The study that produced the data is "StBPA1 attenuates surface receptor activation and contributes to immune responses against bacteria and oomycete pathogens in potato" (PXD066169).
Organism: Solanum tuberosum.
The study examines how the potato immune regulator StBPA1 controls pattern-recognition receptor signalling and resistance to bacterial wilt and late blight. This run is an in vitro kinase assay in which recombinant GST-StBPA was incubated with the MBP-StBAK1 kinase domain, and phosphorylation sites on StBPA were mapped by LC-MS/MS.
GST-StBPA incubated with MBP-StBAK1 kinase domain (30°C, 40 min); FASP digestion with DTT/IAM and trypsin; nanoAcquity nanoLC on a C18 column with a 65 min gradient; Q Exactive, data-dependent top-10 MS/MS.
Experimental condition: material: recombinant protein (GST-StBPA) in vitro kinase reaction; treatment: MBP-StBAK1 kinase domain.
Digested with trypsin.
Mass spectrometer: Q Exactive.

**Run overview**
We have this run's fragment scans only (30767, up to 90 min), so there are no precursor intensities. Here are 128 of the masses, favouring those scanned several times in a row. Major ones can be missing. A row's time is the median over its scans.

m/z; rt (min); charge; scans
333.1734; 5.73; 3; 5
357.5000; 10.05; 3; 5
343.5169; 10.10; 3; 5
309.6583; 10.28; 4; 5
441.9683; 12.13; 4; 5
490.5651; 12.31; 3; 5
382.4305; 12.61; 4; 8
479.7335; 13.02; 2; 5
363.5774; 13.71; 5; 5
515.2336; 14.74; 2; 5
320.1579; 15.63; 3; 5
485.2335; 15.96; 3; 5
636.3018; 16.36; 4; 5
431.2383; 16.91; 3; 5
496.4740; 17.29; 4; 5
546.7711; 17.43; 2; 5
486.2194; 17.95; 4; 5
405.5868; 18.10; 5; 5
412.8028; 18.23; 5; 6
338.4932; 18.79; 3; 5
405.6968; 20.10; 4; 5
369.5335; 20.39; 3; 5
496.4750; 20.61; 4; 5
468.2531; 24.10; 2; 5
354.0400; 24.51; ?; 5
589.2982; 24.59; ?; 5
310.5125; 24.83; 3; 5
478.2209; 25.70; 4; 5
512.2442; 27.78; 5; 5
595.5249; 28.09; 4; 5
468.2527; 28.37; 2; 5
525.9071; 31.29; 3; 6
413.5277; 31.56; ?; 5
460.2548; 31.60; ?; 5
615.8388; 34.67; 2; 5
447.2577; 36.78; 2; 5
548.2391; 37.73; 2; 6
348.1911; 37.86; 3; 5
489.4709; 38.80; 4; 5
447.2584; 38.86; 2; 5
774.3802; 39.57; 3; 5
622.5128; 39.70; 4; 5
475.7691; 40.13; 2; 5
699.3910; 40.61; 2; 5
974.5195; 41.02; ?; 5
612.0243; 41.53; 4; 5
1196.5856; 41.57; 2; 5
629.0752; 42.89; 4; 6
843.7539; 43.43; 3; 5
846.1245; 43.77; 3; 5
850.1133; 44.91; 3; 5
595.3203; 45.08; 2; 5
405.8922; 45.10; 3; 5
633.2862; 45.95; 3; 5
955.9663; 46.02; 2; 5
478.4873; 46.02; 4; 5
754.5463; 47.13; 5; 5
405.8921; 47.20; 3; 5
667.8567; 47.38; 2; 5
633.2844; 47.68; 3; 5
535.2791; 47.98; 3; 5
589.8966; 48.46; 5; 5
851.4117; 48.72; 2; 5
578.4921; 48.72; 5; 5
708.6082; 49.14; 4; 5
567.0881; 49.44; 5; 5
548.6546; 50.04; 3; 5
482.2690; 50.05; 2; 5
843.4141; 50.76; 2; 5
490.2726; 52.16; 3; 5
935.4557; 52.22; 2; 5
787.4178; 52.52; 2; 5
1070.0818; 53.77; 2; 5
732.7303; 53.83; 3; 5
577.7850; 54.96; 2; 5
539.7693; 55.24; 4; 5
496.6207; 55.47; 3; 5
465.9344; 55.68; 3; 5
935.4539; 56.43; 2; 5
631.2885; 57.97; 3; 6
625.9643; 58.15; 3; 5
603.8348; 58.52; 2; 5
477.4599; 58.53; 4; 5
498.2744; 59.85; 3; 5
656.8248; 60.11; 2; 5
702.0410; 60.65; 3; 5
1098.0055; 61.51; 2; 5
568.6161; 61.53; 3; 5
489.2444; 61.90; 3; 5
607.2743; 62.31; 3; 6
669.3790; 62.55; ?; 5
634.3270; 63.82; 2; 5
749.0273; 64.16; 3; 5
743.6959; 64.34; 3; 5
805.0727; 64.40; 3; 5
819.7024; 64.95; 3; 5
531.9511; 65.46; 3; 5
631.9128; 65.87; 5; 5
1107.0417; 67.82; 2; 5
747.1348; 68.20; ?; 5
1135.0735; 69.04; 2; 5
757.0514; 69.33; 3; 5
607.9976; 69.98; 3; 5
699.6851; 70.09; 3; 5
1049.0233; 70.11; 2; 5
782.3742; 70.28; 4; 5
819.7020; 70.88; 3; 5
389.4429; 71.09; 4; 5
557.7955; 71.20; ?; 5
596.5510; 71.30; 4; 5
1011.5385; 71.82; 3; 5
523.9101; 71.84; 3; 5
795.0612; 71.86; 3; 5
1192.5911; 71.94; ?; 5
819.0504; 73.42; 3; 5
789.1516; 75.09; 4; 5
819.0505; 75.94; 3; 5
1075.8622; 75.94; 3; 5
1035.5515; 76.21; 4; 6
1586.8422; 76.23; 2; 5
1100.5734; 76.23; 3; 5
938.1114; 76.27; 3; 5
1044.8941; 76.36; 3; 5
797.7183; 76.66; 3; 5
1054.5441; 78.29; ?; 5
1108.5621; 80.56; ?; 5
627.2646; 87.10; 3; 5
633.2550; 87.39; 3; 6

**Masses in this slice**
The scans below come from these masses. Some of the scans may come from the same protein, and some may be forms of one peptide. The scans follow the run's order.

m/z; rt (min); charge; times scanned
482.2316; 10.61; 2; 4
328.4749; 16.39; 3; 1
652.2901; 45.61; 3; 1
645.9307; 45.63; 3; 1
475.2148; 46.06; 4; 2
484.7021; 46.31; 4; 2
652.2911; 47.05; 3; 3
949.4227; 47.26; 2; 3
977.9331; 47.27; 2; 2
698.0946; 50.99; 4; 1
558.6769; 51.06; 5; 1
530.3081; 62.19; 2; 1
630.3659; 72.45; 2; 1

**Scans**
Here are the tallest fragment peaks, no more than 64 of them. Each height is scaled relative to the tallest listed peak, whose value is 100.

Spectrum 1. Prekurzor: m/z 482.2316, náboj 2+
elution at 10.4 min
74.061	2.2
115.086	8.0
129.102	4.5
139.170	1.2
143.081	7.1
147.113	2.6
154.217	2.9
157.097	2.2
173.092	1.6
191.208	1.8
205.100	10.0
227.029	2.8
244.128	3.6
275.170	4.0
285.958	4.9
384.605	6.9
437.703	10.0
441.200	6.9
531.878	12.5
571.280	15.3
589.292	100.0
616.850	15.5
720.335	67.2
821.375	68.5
Interpretation: AATMENAQK
Reliability: very high, 99%
Alternatives: -
Labelled peaks: immonium T (74.061) | a2 (115.086) | y1-H2O (129.102) | b2 (143.081) | y1 (147.113) | int AT (173.092) | b3 (244.128) | y2 (275.170) | y8-H2O(2+) (437.703) | y5-H2O (571.280) | y5 (589.292) | y6 (720.335) | y7 (821.375)

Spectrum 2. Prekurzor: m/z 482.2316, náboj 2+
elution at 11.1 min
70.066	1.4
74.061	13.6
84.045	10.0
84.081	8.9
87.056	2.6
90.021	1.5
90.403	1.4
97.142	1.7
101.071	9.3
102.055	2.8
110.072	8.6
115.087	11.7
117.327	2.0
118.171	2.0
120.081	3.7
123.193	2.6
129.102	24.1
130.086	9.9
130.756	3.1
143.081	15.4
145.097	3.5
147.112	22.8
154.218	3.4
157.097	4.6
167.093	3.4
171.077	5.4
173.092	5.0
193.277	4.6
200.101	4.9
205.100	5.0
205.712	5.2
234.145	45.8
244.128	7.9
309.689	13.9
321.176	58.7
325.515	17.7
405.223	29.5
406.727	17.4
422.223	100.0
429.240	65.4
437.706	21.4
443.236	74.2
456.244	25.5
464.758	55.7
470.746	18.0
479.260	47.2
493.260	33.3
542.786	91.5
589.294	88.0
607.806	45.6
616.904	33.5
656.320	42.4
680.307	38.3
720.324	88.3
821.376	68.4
The same precursor as scan 1. Recurring here: scan 1's b2, b3, y1, y5, y6 and y7.
Interpretation: AATMENAQK
Reliability: high, 95%
Alternatives: -
Labelled peaks: immonium T (74.061) | immonium E-H2O (84.045) | immonium K-NH3 (84.081) | immonium N (87.056) | immonium Q (101.071) | immonium E (102.055) | a2 (115.087) | y1-H2O (129.102) | y1-NH3 (130.086) | b2 (143.081) | y1 (147.112) | b3 (244.128) | y8-H2O(2+) (437.706) | y5 (589.294) | y6 (720.324) | y7 (821.376)

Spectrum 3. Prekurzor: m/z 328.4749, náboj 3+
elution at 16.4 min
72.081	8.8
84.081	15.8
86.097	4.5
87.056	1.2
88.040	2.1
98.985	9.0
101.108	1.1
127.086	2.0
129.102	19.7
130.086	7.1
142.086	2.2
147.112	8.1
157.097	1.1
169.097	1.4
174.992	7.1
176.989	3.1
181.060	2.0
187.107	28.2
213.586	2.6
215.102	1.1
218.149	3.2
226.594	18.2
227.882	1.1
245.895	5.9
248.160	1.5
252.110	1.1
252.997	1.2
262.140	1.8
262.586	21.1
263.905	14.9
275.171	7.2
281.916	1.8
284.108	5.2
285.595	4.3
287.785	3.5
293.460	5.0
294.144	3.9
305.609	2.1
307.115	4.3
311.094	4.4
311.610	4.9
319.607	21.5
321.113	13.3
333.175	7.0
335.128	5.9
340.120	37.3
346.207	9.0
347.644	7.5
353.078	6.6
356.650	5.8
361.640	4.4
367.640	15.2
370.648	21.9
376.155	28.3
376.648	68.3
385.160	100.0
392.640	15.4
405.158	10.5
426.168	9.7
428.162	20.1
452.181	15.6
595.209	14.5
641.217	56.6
Interpretation: DVGVDNAGAK, carrying a calcium ion in place of two protons (+37.947 Da) at an undetermined site
Reliability: high, 90%
Alternatives: -
Labelled peaks: immonium V (72.081) | immonium K-NH3 (84.081) | immonium N (87.056) | a1 (88.040) | immonium K (101.108) | y1-H2O (129.102) | y1-NH3 (130.086) | y1 (147.112) | int VG (157.097) | a2 (187.107) | b2 (215.102) | y2 (218.149) | y3 (275.171) | y6(2+) (307.115) | y4 (346.207) | y7-H2O(2+) (347.644) | y7(2+) (356.650) | y8-H2O(2+) (376.155) | y8-NH3(2+) (376.648) | y8(2+) (385.160) | y6-H2O (595.209)

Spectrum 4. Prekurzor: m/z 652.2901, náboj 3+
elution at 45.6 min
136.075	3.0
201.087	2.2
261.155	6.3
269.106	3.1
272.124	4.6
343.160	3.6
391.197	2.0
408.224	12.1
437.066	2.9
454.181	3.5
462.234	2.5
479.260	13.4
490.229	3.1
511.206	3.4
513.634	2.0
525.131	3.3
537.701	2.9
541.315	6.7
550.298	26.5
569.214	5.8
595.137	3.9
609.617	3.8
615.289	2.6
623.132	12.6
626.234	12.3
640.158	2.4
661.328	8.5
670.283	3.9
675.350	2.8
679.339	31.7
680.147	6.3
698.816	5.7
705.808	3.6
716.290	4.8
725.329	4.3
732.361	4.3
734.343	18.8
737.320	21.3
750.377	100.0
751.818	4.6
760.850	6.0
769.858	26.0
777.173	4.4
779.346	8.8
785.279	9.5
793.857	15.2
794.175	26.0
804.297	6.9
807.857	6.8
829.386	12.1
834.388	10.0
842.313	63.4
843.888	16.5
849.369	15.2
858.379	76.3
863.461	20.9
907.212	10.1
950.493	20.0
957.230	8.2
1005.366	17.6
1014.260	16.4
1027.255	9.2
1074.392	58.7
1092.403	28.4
Interpretation: HMNAD(+57.02)TDYSIAEAAFNK
Reliability: very low, 25%
Alternatives: HMNADTD(+57.02)YSIAEAAFNK - very low, 20%; (+57.02)-HMNADTDYSIAEAAFNK - very low, 15%; H(+57.02)MNADTDYSIAEAAFNK - very low, 10%
Labelled peaks for the leading candidate: immonium Y (136.075) | int AE (201.087) | y2 (261.155) | b2 (269.106) | int AEA (272.124) | int AEAA (343.160) | y3-NH3 (391.197) | y3 (408.224) | b4 (454.181) | y4-NH3 (462.234) | y4 (479.260) | b9-H2O(2+) (537.701) | y5 (550.298) | b5 (626.234) | y6-H2O (661.328) | y6 (679.339) | y7-H2O (732.361) | y7 (750.377) | b7 (842.313) | y15(2+) (843.888) | y8 (863.461) | y9 (950.493) | b8 (1005.366) | b9-H2O (1074.392) | b9 (1092.403)

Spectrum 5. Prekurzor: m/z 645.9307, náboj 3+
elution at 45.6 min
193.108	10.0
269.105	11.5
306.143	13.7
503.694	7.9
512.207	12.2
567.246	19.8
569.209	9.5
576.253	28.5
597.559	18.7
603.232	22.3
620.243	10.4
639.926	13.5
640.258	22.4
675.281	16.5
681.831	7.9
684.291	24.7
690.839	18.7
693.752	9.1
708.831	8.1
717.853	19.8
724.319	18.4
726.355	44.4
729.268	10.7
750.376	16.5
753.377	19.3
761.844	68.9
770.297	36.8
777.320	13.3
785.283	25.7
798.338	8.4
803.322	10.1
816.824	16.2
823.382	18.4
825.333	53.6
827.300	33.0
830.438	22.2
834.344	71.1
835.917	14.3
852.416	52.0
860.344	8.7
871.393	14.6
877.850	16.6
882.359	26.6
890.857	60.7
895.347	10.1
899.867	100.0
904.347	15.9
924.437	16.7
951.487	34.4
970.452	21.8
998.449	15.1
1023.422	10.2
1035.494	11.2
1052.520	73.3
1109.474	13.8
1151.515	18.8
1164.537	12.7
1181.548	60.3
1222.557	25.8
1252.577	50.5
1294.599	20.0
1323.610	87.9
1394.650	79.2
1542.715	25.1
Interpretation: HMNADTDYSIAEAAFNK and a calcium ion in place of two protons (+37.947 Da), position not fixed by the fragments
Reliability: moderate, 80%
Alternatives: -
Labelled peaks: b2 (269.105) | y10-H2O(2+) (567.246) | b5 (569.209) | y10(2+) (576.253) | prec-H2O(3+) (639.926) | prec-NH3(3+) (640.258) | y12-H2O(2+) (675.281) | y12(2+) (684.291) | b12(2+) (693.752) | b13(2+) (729.268) | y14(2+) (777.320) | b7 (785.283) | y15-H2O(2+) (825.333) | y15(2+) (834.344) | y16-H2O(2+) (890.857) | b16(2+) (895.347) | y16(2+) (899.867) | y10 (1151.515)

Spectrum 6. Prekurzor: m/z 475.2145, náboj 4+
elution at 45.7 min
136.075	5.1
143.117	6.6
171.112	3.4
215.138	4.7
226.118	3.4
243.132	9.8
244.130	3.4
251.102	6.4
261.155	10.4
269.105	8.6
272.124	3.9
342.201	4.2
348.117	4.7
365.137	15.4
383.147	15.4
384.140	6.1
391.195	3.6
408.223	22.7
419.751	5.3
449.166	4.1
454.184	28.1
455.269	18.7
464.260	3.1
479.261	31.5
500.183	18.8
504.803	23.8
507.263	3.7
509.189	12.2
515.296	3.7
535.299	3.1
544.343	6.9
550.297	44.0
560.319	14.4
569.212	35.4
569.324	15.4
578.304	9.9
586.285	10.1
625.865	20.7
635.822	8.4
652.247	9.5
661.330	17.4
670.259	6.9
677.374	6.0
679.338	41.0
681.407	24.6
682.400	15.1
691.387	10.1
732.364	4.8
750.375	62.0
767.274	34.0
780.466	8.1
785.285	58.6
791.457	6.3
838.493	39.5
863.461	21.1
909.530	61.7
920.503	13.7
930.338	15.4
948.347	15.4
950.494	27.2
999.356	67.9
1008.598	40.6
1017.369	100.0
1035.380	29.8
Interpretation: HMNADTDYSIAEAAFNK
Reliability: very high, 99%
Alternatives: -
Labelled peaks: immonium Y (136.075) | y2-NH3 (244.130) | int YS (251.102) | y2 (261.155) | b2 (269.105) | int AEA (272.124) | b3-H2O (365.137) | b3 (383.147) | b7-H2O(2+) (384.140) | y3-NH3 (391.195) | y3 (408.223) | b4 (454.184) | y4 (479.261) | b9-H2O(2+) (509.189) | y5 (550.297) | b5 (569.212) | b6-H2O (652.247) | y6-H2O (661.330) | b6 (670.259) | y6 (679.338) | y7-H2O (732.364) | y7 (750.375) | b7-H2O (767.274) | b7 (785.285) | y8 (863.461) | b8-H2O (930.338) | b8 (948.347) | y9 (950.494) | b9-H2O (1017.369) | b9 (1035.380)

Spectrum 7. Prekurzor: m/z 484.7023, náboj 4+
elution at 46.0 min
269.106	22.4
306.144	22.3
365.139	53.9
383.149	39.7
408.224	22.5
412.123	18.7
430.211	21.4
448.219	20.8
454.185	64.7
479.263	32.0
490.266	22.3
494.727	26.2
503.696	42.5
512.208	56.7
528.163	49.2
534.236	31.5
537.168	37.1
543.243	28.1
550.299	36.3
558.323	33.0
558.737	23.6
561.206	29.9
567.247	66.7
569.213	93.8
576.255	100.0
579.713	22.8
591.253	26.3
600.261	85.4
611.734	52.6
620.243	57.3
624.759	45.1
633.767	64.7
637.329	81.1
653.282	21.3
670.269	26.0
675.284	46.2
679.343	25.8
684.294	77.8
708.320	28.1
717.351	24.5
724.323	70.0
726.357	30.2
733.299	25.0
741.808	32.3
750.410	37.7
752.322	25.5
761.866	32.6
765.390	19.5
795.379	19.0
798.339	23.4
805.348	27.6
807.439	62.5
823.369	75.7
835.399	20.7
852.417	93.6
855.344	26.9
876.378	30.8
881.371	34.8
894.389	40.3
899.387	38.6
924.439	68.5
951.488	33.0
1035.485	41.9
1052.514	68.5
Against scan 6, this peptide measures about 37.95 Da heavier. The peaks in common include scan 6's b3, b4, b5, b6, y3, y4, y5 and y6.
Interpretation: HMNADTDYSIAEAAFNK + a calcium ion in place of two protons (+37.947 Da) (site open)
Reliability: high, 90%
Alternatives: -
Labelled peaks: b2 (269.106) | b3-H2O (365.139) | b3 (383.149) | y3 (408.224) | b7(2+) (412.123) | b4 (454.185) | y4 (479.263) | b9-H2O(2+) (528.163) | b9(2+) (537.168) | y5 (550.299) | b5 (569.213) | y11-H2O(2+) (624.759) | y11(2+) (633.767) | b6 (670.269) | y12-H2O(2+) (675.284) | y6 (679.343) | y12(2+) (684.294) | y13-NH3(2+) (733.299) | y13(2+) (741.808)

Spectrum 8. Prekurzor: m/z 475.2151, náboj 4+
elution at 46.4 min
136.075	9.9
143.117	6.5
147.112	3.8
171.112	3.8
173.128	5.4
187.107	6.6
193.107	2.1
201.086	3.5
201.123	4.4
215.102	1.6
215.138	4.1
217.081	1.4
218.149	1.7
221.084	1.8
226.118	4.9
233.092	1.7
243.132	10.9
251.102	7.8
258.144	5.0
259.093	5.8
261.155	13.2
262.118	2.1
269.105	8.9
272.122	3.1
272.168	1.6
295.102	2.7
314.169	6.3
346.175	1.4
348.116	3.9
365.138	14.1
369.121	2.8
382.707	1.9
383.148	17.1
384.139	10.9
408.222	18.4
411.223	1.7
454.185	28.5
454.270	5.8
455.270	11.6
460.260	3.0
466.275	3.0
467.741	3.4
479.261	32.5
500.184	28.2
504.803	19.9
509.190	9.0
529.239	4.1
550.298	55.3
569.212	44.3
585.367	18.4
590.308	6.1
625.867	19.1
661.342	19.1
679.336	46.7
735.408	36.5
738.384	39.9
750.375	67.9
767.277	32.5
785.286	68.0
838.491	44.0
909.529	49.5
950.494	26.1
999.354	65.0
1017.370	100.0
Same precursor as scan 6. Recurring here: that scan's b7, y2, y3, y4, y5, y6, y7 and y9.
Interpretation: HMNADTDYSIAEAAFNK
Reliability: very high, 99%
Alternatives: -
Labelled peaks: immonium Y (136.075) | y1 (147.112) | int SI-CO (173.128) | int AE (201.086) | int SI (201.123) | int DT (217.081) | int YS-H2O (233.092) | int YS (251.102) | y2 (261.155) | int FN (262.118) | b2 (269.105) | int AEA (272.122) | int IAE (314.169) | b3-H2O (365.138) | b3 (383.148) | b7-H2O(2+) (384.139) | y3 (408.222) | b4 (454.185) | y4 (479.261) | b9-H2O(2+) (509.190) | y5 (550.298) | b5 (569.212) | y6 (679.336) | y7 (750.375) | b7-H2O (767.277) | b7 (785.286) | y9 (950.494) | b9-H2O (1017.370)

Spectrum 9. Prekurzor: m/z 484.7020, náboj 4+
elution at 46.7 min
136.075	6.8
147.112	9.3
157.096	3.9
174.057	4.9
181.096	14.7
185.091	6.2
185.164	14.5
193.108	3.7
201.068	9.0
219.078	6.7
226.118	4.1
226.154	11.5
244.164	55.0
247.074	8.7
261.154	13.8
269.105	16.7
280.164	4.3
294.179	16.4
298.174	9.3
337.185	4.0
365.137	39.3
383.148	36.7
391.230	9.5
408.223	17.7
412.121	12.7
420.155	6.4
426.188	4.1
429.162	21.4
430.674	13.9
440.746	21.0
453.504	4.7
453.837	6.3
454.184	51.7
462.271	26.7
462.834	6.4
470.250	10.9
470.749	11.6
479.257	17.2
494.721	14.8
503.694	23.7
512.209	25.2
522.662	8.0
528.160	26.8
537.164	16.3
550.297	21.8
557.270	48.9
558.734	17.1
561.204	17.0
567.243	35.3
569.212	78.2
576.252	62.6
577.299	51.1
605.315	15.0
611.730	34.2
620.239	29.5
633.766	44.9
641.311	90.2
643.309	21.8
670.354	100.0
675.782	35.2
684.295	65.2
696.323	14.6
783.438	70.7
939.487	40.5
The same precursor as scan 7. A modification may sit on another residue here, which would move the fragments between the two sites. Shared peaks include that scan's b3, b4, b5, y3, y4, y5, y11(2+) and y12(2+).
Interpretation: HMNADTDYSIAEAAFNK, carrying a calcium ion in place of two protons (+37.947 Da) at an undetermined site
Reliability: high, 90%
Alternatives: -
Labelled peaks: immonium Y (136.075) | y1 (147.112) | y2 (261.154) | b2 (269.105) | b3-H2O (365.137) | b3 (383.148) | y3 (408.223) | a4 (426.188) | b4 (454.184) | y4 (479.257) | y9(2+) (494.721) | y5 (550.297) | y10-H2O(2+) (567.243) | b5 (569.212) | y10(2+) (576.252) | y11(2+) (633.766) | y12-NH3(2+) (675.782) | y12(2+) (684.295)

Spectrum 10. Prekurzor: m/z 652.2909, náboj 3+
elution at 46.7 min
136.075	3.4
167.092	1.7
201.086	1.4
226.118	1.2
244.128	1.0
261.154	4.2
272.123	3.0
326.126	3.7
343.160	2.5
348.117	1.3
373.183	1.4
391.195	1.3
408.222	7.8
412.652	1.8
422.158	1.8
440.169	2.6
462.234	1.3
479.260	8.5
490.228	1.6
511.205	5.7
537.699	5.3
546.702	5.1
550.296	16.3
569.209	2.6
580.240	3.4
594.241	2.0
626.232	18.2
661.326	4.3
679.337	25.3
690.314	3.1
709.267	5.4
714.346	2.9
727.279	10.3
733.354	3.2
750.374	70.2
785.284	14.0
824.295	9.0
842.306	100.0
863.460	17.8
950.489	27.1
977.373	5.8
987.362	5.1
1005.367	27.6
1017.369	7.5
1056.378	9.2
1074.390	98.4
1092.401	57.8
Interpretation: H(+57.02)MNADTDYSIAEAAFNK
Reliability: low, 45%
Alternatives: (+57.02)-HMNADTDYSIAEAAFNK - very low, 25%
Labelled peaks for the leading candidate: immonium Y (136.075) | a1 (167.092) | int AE (201.086) | y2-NH3 (244.128) | y2 (261.154) | int AEA (272.123) | b2 (326.126) | int AEAA (343.160) | y3-NH3 (391.195) | y3 (408.222) | b7-H2O(2+) (412.652) | b3-H2O (422.158) | b3 (440.169) | y4-NH3 (462.234) | y4 (479.260) | b4 (511.205) | b9-H2O(2+) (537.699) | b9(2+) (546.702) | y5 (550.296) | b10-H2O(2+) (594.241) | b5 (626.232) | y6-H2O (661.326) | y6 (679.337) | b6-H2O (709.267) | b6 (727.279) | y7-NH3 (733.354) | y7 (750.374) | b7-H2O (824.295) | b7 (842.306) | y8 (863.460) | y9 (950.489) | a8 (977.373) | b8-H2O (987.362) | b8 (1005.367) | b9-H2O (1074.390) | b9 (1092.401)

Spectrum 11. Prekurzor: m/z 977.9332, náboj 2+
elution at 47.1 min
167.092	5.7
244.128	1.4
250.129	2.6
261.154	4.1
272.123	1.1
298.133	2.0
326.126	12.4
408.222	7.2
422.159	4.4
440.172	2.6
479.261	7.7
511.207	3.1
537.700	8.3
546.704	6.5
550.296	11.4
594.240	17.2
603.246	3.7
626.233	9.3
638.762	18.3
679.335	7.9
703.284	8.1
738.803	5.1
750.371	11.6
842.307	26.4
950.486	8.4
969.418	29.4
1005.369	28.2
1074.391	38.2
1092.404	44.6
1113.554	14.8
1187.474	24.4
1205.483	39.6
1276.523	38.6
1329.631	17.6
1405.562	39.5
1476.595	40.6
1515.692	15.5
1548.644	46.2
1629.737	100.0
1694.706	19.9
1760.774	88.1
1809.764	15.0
Relative to scan 8, the neutral mass is about 57.02 Da heavier. Recurring here: scan 8's y2, y3, y4, y5, y6, y7 and y9. Moved by the same mass: scan 8's b2 to 326.126, b3 to 440.172, b4 to 511.207, b5 to 626.233, b7 to 842.307.
Interpretation: H(+57.02)MNADTDYSIAEAAFNK
Reliability: high, 85%
Alternatives: -
Labelled peaks: a1 (167.092) | y2-NH3 (244.128) | y2 (261.154) | int AEA (272.123) | a2 (298.133) | b2 (326.126) | y3 (408.222) | b3-H2O (422.159) | b3 (440.172) | y4 (479.261) | b4 (511.207) | b9-H2O(2+) (537.700) | b9(2+) (546.704) | y5 (550.296) | b10-H2O(2+) (594.240) | b10(2+) (603.246) | b5 (626.233) | b11(2+) (638.762) | y6 (679.335) | b12(2+) (703.284) | b13(2+) (738.803) | y7 (750.371) | b7 (842.307) | y9 (950.486) | prec-NH3(2+) (969.418) | b8 (1005.369) | b9-H2O (1074.391) | b9 (1092.404) | y10 (1113.554) | b10-H2O (1187.474) | b10 (1205.483) | b11 (1276.523) | y12 (1329.631) | b12 (1405.562) | b13 (1476.595) | y14 (1515.692) | y15 (1629.737) | b15 (1694.706) | y16 (1760.774)

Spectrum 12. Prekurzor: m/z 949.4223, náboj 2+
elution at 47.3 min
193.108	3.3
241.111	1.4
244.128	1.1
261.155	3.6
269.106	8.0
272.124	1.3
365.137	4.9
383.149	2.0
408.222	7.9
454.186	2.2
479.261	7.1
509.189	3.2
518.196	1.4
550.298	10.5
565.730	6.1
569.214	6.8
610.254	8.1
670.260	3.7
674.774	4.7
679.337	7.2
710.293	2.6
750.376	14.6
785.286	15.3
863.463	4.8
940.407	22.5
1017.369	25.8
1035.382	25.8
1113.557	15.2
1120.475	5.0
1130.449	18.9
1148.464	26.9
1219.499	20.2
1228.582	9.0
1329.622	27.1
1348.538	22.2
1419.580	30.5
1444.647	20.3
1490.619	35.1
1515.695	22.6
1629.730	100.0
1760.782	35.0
Same neutral mass as scan 6, at another charge, but 2 min later. Recurring here: scan 6's b9, y2, y3, y4, y5, y6, y7 and y8.
Interpretation: HMNADTDYSIAEAAFNK
Reliability: very high, 99%
Alternatives: -
Labelled peaks: a2 (241.111) | y2-NH3 (244.128) | y2 (261.155) | b2 (269.106) | int AEA (272.124) | b3-H2O (365.137) | b3 (383.149) | y3 (408.222) | b4 (454.186) | y4 (479.261) | b9-H2O(2+) (509.189) | b9(2+) (518.196) | y5 (550.298) | b10-H2O(2+) (565.730) | b5 (569.214) | b11(2+) (610.254) | b6 (670.260) | b12(2+) (674.774) | y6 (679.337) | b13(2+) (710.293) | y7 (750.376) | b7 (785.286) | y8 (863.463) | prec-H2O(2+) (940.407) | b9-H2O (1017.369) | b9 (1035.382) | y10 (1113.557) | a10 (1120.475) | b10-H2O (1130.449) | b10 (1148.464) | b11 (1219.499) | y11 (1228.582) | y12 (1329.622) | b12 (1348.538) | b13 (1419.580) | y13 (1444.647) | b14 (1490.619) | y14 (1515.695) | y15 (1629.730) | y16 (1760.782)

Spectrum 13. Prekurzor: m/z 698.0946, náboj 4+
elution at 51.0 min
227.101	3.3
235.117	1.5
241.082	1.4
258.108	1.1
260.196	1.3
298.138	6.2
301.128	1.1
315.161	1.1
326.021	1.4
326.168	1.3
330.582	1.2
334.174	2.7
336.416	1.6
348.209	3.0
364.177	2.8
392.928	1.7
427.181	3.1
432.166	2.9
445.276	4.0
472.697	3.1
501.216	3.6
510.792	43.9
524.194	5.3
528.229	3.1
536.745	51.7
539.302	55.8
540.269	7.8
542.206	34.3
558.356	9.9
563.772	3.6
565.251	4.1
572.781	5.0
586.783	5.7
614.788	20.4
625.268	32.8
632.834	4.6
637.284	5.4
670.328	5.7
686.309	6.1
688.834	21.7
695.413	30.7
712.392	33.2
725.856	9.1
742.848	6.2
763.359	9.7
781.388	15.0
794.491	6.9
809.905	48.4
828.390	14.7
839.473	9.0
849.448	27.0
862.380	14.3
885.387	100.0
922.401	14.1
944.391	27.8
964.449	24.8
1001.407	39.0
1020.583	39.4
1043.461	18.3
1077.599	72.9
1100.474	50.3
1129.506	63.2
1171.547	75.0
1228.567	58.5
Interpretation: RKPQDHFFDGPAEEDPEVHLGQLK
Reliability: low, 40%
Alternatives: -
Labelled peaks: int PE (227.101) | y2 (260.196) | int PAE (298.138) | int PEV (326.168) | y6(2+) (348.209) | int PAEE (427.181) | y4 (445.276) | y9(2+) (510.792) | y15(3+) (540.269) | int PAEED (542.206) | y5 (558.356) | b10(2+) (614.788) | int PQDHF (625.268) | y11(2+) (632.834) | y12-NH3(2+) (688.834) | y6 (695.413) | b13(2+) (763.359) | y14(2+) (781.388) | y7 (794.491) | y15(2+) (809.905) | b15(2+) (885.387) | y9 (1020.583) | b9 (1171.547) | b10 (1228.567)

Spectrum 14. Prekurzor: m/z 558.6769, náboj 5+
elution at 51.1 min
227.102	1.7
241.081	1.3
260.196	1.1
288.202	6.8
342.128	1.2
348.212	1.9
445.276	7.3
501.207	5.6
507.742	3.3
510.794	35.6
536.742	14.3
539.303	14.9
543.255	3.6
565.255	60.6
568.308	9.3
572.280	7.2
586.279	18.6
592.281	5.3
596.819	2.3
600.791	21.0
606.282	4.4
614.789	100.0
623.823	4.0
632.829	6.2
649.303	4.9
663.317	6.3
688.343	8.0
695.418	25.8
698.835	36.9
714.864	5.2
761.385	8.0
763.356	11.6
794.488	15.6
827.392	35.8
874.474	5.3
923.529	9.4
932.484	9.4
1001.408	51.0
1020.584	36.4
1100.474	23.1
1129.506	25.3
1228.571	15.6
Interpretation: RKPQDHFFDGPAEEDPEVHLGQLK
Reliability: moderate, 75%
Alternatives: -
Labelled peaks: int PE (227.102) | y2 (260.196) | int EDP (342.128) | y6(2+) (348.212) | y4 (445.276) | y9(2+) (510.794) | y10(2+) (568.308) | b9(2+) (586.279) | b10-NH3(2+) (606.282) | b10(2+) (614.789) | y11-H2O(2+) (623.823) | y11(2+) (632.829) | b11(2+) (663.317) | y12-H2O(2+) (688.343) | y6 (695.418) | b12(2+) (698.835) | b13(2+) (763.356) | y7 (794.488) | y8 (923.529) | y9 (1020.584) | b10 (1228.571)

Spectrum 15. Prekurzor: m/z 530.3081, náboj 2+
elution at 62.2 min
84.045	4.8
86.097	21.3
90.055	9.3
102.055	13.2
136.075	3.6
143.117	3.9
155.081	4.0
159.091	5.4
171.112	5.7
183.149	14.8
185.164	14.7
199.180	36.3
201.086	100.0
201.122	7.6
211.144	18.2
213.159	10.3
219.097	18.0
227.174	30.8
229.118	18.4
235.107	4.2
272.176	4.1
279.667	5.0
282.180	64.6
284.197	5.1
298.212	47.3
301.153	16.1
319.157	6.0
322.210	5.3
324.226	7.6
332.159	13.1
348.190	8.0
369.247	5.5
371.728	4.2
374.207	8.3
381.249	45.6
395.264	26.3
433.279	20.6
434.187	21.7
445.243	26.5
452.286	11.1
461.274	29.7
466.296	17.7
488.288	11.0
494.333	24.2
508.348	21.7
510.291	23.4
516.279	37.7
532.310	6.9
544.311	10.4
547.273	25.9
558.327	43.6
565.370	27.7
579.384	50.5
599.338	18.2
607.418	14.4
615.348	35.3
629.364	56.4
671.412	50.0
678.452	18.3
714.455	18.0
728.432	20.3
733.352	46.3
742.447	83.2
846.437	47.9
Interpretation: LIAYPIAVEA
Reliability: very high, 99%
Alternatives: -
Labelled peaks: immonium E-H2O (84.045) | immonium L/I (86.097) | y1 (90.055) | immonium E (102.055) | immonium Y (136.075) | a2 (199.180) | y2-H2O (201.086) | y2 (219.097) | b2 (227.174) | int PIA (282.180) | int IAV (284.197) | b3 (298.212) | int AYP (332.159) | int IAY (348.190) | int YPI (374.207) | int PIAV (381.249) | a4 (433.279) | int IAYP (445.243) | b4 (461.274) | int PIAVE (510.291) | b5 (558.327) | y6 (599.338) | b6 (671.412) | a7 (714.455) | b7 (742.447)

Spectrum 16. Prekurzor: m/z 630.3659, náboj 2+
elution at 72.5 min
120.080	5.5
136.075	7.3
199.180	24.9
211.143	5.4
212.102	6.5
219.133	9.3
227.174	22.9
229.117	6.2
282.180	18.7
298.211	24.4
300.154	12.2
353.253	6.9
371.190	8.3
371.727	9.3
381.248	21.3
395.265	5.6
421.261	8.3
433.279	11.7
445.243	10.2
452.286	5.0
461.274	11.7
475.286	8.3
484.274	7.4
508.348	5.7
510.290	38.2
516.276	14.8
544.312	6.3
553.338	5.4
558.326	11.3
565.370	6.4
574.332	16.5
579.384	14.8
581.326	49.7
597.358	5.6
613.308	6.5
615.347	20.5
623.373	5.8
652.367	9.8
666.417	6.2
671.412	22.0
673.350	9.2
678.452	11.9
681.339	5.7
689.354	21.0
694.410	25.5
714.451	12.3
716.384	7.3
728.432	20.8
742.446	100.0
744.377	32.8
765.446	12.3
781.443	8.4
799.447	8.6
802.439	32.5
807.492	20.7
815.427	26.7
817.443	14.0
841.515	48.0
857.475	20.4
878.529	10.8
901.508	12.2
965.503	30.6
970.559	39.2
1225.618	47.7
Compared with scan 15, the neutral mass is about 200.12 Da heavier. The peaks in common include that scan's b2, b3, b4, b5, b6 and b7. Shifted by that mass: that scan's y6 to 799.447 (y8 here).
Interpretation: LIAYPIAVEALS
Reliability: very high, 99%
Alternatives: -
Labelled peaks: immonium Y (136.075) | a2 (199.180) | y2 (219.133) | b2 (227.174) | int PIA (282.180) | b3 (298.211) | int AVE (300.154) | int AVEA (371.190) | int PIAV (381.248) | a4 (433.279) | int IAYP (445.243) | b4 (461.274) | int PIAVE (510.290) | b5 (558.326) | int PIAVEA (581.326) | b6 (671.412) | a7 (714.451) | b7 (742.446) | y8-H2O (781.443) | y8 (799.447) | b8 (841.515) | b9 (970.559)

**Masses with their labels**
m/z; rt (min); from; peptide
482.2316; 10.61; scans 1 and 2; AATMENAQK
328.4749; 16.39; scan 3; DVGVDNAGAK and a calcium ion in place of two protons (+37.947 Da), position not fixed by the fragments
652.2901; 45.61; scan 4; HMNAD(+57.02)TDYSIAEAAFNK (only a guess)
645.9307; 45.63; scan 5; HMNADTDYSIAEAAFNK, carrying a calcium ion in place of two protons (+37.947 Da) at an undetermined site (uncertain)
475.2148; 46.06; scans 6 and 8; HMNADTDYSIAEAAFNK
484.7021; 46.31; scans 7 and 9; HMNADTDYSIAEAAFNK + a calcium ion in place of two protons (+37.947 Da) (site open)
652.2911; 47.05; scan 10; H(+57.02)MNADTDYSIAEAAFNK (only a guess)
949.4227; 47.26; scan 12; HMNADTDYSIAEAAFNK
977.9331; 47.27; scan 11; H(+57.02)MNADTDYSIAEAAFNK
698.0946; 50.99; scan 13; RKPQDHFFDGPAEEDPEVHLGQLK (only a guess)
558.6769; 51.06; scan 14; RKPQDHFFDGPAEEDPEVHLGQLK (uncertain)
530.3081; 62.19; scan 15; LIAYPIAVEA
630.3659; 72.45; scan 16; LIAYPIAVEALS